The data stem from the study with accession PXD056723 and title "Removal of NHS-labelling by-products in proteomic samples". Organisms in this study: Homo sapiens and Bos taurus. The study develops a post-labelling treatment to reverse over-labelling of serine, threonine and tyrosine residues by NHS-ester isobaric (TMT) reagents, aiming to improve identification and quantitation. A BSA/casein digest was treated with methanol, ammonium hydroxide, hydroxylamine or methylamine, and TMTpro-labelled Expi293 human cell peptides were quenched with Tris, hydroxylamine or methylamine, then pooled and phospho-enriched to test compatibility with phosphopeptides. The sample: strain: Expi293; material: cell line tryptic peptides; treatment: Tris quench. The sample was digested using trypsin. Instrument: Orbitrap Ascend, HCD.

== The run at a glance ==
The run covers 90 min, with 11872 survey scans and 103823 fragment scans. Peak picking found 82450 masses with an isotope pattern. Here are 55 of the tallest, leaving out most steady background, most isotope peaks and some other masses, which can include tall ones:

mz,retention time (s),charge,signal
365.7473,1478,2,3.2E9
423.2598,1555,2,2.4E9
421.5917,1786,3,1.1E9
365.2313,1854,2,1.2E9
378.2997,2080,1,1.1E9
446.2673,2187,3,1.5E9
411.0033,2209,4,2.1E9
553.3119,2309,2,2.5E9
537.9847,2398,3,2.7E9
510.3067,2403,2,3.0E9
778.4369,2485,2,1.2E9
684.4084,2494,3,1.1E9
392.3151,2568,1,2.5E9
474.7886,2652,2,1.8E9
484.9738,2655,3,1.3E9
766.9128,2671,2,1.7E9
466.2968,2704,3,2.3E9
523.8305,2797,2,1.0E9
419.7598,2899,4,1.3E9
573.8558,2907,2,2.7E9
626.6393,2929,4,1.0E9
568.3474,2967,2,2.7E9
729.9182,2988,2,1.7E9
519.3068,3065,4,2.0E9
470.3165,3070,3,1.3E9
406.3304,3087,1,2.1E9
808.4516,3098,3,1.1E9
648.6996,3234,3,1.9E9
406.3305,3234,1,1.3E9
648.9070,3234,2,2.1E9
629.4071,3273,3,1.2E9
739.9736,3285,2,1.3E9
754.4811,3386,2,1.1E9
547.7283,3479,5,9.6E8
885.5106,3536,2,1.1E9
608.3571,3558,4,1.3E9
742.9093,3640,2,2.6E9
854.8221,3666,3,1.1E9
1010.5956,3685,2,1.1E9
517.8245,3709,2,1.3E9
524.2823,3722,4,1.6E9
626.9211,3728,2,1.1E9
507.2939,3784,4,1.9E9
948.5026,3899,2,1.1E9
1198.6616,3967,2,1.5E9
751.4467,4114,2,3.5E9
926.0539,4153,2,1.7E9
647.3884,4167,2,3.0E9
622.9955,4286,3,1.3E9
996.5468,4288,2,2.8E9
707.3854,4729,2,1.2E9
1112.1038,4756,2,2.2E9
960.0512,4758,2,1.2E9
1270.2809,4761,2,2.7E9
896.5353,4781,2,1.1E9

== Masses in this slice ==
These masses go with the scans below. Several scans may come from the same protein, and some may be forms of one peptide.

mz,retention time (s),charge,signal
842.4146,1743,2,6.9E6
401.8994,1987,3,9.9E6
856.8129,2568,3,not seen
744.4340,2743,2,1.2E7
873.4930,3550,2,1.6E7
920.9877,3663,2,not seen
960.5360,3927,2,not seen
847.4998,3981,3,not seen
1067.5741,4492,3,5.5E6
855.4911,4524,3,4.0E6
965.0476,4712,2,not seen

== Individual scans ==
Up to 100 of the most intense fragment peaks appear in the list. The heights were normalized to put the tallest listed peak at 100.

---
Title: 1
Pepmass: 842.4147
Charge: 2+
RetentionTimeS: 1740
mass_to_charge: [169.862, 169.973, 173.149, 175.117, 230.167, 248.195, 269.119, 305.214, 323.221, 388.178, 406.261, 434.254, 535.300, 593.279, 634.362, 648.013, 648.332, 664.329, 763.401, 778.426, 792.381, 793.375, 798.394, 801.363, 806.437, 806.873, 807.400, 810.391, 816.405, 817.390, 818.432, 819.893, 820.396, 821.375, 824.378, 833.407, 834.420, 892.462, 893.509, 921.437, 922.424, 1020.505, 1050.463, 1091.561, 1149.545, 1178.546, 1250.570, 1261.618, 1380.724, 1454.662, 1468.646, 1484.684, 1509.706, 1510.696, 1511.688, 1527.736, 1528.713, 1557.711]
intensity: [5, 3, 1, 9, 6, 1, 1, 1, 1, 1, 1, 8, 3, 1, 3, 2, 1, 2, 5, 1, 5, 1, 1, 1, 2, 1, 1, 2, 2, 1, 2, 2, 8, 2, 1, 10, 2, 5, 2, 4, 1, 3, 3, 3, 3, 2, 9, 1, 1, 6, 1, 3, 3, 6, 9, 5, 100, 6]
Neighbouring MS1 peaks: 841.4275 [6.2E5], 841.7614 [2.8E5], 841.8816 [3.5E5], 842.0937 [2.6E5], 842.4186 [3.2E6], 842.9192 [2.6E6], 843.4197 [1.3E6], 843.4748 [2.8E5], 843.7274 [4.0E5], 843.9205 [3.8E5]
Sequences that fit:
* [TMTpro]-ETVEEQASTTER [near certain, 99%]
Fragment ions: 175.117 y1, 305.214 whole tag, 388.178 y3-NH3, 406.261 a1, 434.254 b1, 535.300 b2, 593.279 y5, 634.362 b3, 664.329 y6, 763.401 b4, 792.381 y7, 833.407 prec-H2O++, 892.462 b5, 921.437 y8, 1020.505 b6, 1050.463 y9, 1091.561 b7, 1149.545 y10, 1250.570 y11, 1261.618 b9-H2O, 1509.706 b11

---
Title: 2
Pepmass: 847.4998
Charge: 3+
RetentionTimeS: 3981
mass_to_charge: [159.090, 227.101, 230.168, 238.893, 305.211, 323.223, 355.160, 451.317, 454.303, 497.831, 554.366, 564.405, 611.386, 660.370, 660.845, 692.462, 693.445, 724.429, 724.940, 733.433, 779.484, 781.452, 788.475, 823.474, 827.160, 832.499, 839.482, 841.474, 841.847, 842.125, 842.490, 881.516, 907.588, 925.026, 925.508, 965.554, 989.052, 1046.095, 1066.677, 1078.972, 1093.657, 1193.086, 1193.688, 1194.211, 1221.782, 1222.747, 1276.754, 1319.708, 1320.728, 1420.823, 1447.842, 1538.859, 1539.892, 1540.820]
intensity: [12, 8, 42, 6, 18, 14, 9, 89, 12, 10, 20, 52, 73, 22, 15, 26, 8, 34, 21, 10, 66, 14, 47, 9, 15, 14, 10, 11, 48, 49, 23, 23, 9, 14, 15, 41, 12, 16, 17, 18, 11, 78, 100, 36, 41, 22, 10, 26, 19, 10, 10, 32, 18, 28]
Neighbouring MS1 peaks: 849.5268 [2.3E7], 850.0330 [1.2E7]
Sequences that fit:
* [TMTpro]-K[TMTpro]GISLNPEQWSQLK[TMTpro] [near certain, 99%]
Fragment ions: 159.090 W immonium, 227.101 internal PE, 355.160 internal PEQ, 451.317 y1, 497.831 b4++, 554.366 b5++, 564.405 y2, 611.386 b6++, 660.370 y8++, 692.462 y3, 724.429 b8++, 779.484 y4, 788.475 b9++, 881.516 b10++, 925.026 b11++, 989.052 b12++, 1221.782 b6, 1319.708 y8

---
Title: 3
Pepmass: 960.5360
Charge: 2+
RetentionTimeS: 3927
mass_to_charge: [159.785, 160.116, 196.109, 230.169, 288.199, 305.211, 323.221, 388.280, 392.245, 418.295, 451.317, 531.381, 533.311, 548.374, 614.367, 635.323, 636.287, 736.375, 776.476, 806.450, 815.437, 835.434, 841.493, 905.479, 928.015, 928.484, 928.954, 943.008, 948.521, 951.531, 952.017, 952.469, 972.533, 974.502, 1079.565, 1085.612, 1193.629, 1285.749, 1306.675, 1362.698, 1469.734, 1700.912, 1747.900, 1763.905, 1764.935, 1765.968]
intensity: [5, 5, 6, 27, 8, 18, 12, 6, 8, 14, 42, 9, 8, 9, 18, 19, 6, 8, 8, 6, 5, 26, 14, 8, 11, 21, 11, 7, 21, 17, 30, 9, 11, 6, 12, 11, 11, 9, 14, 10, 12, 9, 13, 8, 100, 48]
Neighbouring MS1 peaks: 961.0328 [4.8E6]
Sequences that fit:
* [TMTpro]-SQDTVLMNLYK[TMTpro] [near certain, 99%]
Fragment ions: 305.211 whole tag, 392.245 b1, 451.317 y1, 614.367 y2, 635.323 b3, 736.375 b4, 835.434 b5, 841.493 y4, 948.521 b6, 951.531 prec-H2O++, 952.017 prec-NH3++, 972.533 y5, 1079.565 b7, 1085.612 y6, 1193.629 b8, 1285.749 y8, 1306.675 b9, 1469.734 b10

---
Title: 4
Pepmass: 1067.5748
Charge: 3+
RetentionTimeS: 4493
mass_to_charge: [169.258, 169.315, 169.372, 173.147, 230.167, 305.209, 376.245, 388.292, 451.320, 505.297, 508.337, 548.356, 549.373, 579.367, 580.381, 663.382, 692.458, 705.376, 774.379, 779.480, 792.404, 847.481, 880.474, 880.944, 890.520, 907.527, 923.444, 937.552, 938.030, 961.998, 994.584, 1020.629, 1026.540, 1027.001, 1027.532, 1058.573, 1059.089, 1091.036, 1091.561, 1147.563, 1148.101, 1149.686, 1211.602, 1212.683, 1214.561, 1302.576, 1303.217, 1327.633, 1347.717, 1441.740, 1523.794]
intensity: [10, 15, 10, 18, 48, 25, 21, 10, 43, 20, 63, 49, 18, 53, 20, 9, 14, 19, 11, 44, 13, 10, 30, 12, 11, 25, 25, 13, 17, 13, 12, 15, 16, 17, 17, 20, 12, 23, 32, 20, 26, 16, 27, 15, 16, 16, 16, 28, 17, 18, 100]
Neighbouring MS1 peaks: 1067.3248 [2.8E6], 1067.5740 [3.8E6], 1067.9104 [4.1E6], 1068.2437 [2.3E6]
Sequences that fit:
* [TMTpro]-AEAESMYQIK[TMTpro]YEELQSLAGK[TMTpro] [near certain, 99%]
Fragment ions: 376.245 b1, 451.320 y1, 505.297 b2, 508.337 y2, 579.367 y3, 692.458 y4, 705.376 b4, 774.379 b5-H2O, 779.480 y5, 792.404 b5, 880.474 b10++, 890.520 y6-NH3, 923.444 b6, 937.552 y11++, 961.998 b11++, 1020.629 y7, 1026.540 b12++, 1091.036 b13++, 1149.686 y8, 1211.602 b15++, 1214.561 b8, 1327.633 b9

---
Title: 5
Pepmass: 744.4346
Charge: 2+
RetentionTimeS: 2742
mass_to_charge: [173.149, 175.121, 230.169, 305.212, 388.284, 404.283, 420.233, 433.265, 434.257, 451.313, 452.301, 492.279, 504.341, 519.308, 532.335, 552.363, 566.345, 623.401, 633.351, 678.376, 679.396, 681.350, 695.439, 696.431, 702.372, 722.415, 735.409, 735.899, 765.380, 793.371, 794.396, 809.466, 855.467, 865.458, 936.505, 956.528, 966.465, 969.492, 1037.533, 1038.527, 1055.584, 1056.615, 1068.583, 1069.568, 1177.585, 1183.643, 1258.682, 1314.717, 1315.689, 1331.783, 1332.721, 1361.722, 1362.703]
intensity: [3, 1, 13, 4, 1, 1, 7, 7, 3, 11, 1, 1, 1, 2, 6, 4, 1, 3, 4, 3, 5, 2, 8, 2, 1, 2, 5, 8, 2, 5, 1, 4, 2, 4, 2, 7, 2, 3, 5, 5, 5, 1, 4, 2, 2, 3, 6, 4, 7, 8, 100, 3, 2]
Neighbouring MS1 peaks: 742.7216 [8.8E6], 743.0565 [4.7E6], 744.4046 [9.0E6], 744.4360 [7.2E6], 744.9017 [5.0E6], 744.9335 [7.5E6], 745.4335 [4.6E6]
Sequences that fit:
* [TMTpro]-QVFGEATK[TMTpro] [near certain, 99%]
Fragment ions: 305.212 whole tag, 433.265 b1, 451.313 y1, 504.341 a2, 519.308 y7-H2O++, 532.335 b2, 552.363 y2, 623.401 y3, 679.396 b3, 735.409 y4-NH3, 809.466 y5, 865.458 b5, 936.505 b6, 956.528 y6, 1037.533 b7, 1055.584 y7

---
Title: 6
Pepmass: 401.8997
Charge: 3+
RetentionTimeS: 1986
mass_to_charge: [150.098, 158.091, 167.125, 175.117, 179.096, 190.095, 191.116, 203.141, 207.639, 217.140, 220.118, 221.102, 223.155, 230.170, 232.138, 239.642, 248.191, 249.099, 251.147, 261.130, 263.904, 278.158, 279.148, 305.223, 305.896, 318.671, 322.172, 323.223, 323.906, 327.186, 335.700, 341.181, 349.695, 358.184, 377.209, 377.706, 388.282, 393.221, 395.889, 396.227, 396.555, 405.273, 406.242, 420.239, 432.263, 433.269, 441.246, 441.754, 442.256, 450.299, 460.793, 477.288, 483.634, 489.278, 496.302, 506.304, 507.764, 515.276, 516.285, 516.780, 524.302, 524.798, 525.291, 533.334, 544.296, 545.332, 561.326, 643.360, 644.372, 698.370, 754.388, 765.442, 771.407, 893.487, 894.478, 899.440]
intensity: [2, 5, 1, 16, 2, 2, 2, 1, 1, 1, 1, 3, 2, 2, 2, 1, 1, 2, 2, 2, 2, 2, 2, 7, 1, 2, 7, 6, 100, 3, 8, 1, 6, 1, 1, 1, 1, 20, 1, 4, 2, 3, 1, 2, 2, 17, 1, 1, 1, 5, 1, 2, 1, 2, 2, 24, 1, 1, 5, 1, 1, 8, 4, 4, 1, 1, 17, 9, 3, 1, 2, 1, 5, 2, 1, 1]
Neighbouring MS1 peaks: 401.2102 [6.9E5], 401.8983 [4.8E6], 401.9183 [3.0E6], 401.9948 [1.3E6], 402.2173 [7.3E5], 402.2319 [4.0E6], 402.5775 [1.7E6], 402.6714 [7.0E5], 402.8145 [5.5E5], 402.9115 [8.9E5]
Sequences that fit:
* [TMTpro]-QQHLAFR [near certain, 99%]
Fragment ions: 158.091 y1-NH3, 175.117 y1, 341.181 b3-NH3++, 349.695 b3++, 393.221 y3, 396.227 prec-NH3+++, 405.273 a1, 406.242 b4++, 433.269 b1, 441.754 b5++, 442.256 b5++ 13C, 489.278 y4-NH3, 506.304 y4, 533.334 a2, 544.296 b2-NH3, 561.326 b2, 643.360 y5, 754.388 y6-NH3

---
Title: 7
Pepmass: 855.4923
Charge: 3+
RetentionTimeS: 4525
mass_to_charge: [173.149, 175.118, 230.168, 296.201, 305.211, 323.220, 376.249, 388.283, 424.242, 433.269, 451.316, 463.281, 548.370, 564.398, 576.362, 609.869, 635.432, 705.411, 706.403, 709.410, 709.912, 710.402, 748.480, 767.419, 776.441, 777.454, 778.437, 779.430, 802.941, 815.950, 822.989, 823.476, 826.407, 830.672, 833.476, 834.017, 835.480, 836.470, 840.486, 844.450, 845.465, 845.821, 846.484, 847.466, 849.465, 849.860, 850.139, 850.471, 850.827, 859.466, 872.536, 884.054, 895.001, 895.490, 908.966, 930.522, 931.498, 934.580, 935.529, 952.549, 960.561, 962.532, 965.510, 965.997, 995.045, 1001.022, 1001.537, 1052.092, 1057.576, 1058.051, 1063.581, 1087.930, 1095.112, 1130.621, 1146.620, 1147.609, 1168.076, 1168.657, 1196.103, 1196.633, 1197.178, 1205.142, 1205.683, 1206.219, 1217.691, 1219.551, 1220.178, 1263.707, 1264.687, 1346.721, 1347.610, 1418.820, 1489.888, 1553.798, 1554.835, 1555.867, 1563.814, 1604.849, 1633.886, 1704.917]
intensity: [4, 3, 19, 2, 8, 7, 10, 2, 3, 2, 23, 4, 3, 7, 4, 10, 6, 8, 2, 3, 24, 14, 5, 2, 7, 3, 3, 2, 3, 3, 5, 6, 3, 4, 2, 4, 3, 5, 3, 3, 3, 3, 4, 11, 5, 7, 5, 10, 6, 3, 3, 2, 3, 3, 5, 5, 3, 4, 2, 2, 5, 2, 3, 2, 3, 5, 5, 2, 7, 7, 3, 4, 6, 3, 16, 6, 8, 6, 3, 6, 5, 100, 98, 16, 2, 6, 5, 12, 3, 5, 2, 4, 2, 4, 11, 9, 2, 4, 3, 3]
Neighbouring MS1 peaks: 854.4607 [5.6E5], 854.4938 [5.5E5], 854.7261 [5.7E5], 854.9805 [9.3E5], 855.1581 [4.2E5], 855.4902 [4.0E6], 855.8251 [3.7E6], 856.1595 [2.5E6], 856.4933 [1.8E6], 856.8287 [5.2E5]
Sequences that fit:
* [TMTpro]-ASLEAAIADAEQRGELAIK[TMTpro] [very likely, 90%]
Fragment ions: 305.211 whole tag, 376.249 b1, 451.316 y1, 463.281 b2, 548.370 a3, 564.398 y2, 576.362 b3, 609.869 y8++, 635.432 y3, 705.411 b4, 709.912 y10++, 767.419 y11++, 776.441 b5, 802.941 y12++, 844.450 b14++, 847.466 b6, 849.465 prec-H2O+++, 850.471 y13-H2O++, 895.001 y14++, 908.966 b15++, 930.522 y15++, 934.580 y6, 960.561 b7, 965.510 b16++, 995.045 y16++, 1001.022 b17++, 1057.576 b18++, 1095.112 y18++, 1146.620 b9, 1346.721 b11, 1418.820 y10

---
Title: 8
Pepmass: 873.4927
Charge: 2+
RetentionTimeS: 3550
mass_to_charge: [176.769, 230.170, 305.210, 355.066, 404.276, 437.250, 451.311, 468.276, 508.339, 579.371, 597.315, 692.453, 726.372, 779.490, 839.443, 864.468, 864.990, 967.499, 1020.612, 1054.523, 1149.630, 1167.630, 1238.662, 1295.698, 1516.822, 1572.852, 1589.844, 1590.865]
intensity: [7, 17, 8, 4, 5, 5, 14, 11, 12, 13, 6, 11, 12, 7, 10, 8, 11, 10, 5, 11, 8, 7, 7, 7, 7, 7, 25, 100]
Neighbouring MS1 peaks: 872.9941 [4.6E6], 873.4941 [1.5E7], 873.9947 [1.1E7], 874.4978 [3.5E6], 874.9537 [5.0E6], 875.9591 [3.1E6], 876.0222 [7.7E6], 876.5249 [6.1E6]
Against scan 4, the neutral mass is about 1454.73 Da lighter. The peaks in common include scan 4's y1, y2, y3, y4, y5 and y7.
Sequences that fit:
* [TMTpro]-YEELQSLAGK[TMTpro] [near certain, 99%]
Fragment ions: 305.210 whole tag, 451.311 y1, 468.276 b1, 508.339 y2, 579.371 y3, 597.315 b2, 692.453 y4, 726.372 b3, 779.490 y5, 839.443 b4, 864.990 prec-NH3++, 967.499 b5, 1020.612 y7, 1054.523 b6, 1149.630 b7-H2O, 1167.630 b7, 1238.662 b8, 1295.698 b9

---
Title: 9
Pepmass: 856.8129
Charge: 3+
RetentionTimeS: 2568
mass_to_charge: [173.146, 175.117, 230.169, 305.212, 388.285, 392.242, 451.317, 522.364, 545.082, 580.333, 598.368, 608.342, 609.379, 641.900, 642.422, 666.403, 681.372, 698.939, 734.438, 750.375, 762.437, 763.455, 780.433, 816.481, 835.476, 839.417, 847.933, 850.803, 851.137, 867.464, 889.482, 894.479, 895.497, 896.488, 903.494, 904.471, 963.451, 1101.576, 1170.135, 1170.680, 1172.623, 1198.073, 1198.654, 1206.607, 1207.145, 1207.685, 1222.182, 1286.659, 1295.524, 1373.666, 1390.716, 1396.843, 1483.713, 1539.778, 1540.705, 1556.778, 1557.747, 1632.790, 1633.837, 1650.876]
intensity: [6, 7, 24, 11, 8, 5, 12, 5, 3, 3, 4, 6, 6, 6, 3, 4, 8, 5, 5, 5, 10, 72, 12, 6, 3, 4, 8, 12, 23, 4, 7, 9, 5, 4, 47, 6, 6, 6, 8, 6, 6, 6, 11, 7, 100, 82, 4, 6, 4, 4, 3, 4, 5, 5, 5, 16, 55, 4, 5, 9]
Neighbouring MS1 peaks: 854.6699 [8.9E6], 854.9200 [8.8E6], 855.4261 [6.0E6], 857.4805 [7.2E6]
Sequences that fit:
* [TMTpro]-SSTTVSSFANSK[TMTpro]PGSAK[TMTpro] [near certain, 99%]
Fragment ions: 305.212 whole tag, 392.242 b1, 451.317 y1, 522.364 y2, 580.333 b3, 609.379 y3, 641.900 y7++, 666.403 y4, 681.372 b4, 734.438 y9++, 762.437 b5-H2O, 763.455 y5, 780.433 b5, 850.803 prec-H2O+++, 851.137 prec-NH3+++, 867.464 b6, 894.479 b12-H2O++, 903.494 b12++, 1101.576 b8, 1172.623 b9, 1286.659 b10, 1373.666 b11, 1396.843 y8

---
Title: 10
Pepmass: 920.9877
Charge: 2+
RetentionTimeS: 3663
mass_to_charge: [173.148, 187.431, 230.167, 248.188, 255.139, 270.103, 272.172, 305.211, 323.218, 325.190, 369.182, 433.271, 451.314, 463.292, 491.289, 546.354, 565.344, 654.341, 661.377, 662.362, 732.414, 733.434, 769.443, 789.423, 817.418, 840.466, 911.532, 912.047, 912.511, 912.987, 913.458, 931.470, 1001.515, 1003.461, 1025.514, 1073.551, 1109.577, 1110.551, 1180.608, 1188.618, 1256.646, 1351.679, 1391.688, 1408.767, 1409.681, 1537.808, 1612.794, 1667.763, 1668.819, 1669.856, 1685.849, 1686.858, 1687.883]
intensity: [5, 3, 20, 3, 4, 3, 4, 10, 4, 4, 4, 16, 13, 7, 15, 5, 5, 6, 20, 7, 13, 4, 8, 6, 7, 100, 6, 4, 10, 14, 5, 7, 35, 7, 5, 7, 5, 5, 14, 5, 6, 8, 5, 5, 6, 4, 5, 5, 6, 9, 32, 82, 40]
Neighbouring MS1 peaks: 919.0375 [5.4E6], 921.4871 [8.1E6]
Sequences that fit:
* [TMTpro]-QIDAPGDPFPLNPR [very likely, 90%]
Fragment ions: 255.139 y2-NH3, 272.172 y2, 305.211 whole tag, 369.182 y3-NH3, 433.271 b1, 546.354 b2, 661.377 b3, 732.414 b4, 840.466 y7, 1001.515 b7, 1109.577 y10, 1180.608 y11, 1391.688 y13-NH3

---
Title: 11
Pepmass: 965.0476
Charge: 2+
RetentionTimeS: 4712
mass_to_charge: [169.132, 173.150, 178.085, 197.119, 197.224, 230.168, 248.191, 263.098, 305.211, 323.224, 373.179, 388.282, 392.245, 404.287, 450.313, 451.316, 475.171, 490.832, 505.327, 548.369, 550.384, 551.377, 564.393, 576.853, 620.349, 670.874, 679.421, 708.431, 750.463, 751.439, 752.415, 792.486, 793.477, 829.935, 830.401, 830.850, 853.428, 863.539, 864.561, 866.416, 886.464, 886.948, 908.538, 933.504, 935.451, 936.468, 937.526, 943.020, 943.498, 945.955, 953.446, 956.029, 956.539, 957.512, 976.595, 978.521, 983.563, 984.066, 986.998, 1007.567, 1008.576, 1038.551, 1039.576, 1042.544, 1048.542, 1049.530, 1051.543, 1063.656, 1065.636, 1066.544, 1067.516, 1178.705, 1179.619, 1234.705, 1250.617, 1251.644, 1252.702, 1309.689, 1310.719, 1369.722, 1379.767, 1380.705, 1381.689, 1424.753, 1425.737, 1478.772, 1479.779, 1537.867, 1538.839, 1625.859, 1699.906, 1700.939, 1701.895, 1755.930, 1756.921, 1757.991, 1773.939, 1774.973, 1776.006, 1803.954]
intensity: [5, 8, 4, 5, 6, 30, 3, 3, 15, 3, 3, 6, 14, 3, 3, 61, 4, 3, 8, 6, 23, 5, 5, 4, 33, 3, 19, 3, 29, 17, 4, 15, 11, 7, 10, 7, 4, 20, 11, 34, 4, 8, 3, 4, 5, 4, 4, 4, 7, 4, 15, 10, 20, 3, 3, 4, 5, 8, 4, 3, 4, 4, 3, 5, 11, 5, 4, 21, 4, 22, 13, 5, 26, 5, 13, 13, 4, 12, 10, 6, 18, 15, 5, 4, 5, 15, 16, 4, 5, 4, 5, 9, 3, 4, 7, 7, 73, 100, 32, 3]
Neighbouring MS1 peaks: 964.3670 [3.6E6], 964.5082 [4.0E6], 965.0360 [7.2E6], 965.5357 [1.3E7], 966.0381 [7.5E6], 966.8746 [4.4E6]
Sequences that fit:
* [TMTpro]-SLDMDSIIAEVK[TMTpro] [very likely, 90%]
Fragment ions: 305.211 whole tag, 392.245 b1, 451.316 y1, 505.327 b2, 550.384 y2, 620.349 b3, 679.421 y3, 750.463 y4, 863.539 y5, 866.416 b5, 935.451 b6-H2O, 953.446 b6, 956.029 prec-H2O++, 956.539 prec-NH3++, 1048.542 b7-H2O, 1063.656 y7, 1066.544 b7, 1178.705 y8, 1179.619 b8, 1424.753 y10, 1478.772 b11, 1479.779 b11 13C, 1537.867 y11

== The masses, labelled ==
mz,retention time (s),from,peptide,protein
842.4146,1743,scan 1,[TMTpro]-ETVEEQASTTER,CUL4B
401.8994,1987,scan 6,[TMTpro]-QQHLAFR,TSR1
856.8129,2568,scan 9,[TMTpro]-SSTTVSSFANSK[TMTpro]PGSAK[TMTpro],CUL4B
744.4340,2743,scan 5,[TMTpro]-QVFGEATK[TMTpro],CTSD
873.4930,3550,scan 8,[TMTpro]-YEELQSLAGK[TMTpro],KRT8 (or a close relative)
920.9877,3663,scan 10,[TMTpro]-QIDAPGDPFPLNPR,TSR1
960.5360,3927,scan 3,[TMTpro]-SQDTVLMNLYK[TMTpro],TSR1
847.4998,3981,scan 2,[TMTpro]-K[TMTpro]GISLNPEQWSQLK[TMTpro],SUB1
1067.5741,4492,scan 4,[TMTpro]-AEAESMYQIK[TMTpro]YEELQSLAGK[TMTpro],KRT8 (or a close relative)
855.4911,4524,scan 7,[TMTpro]-ASLEAAIADAEQRGELAIK[TMTpro],KRT8 (or a close relative)
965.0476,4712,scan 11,[TMTpro]-SLDMDSIIAEVK[TMTpro],KRT8 (or a close relative)

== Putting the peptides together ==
- Scans 1 and 9: 2 peptides of Cullin-4B (CUL4B, Q13620). These scans cover residues 179-195 and 830-841 of its 913 residues.
- Scans 3, 6 and 10: 3 peptides of Pre-rRNA-processing protein TSR1 homolog (TSR1, Q2NL82). These scans cover residues 241-247, 301-314 and 761-771 of its 804 residues.
- Scans 4, 7, 8 and 11: 4 peptides of Keratin, type II cytoskeletal 8 (KRT8, P05787). These scans cover residues 253-264, 276-295 and 329-347 of its 483 residues.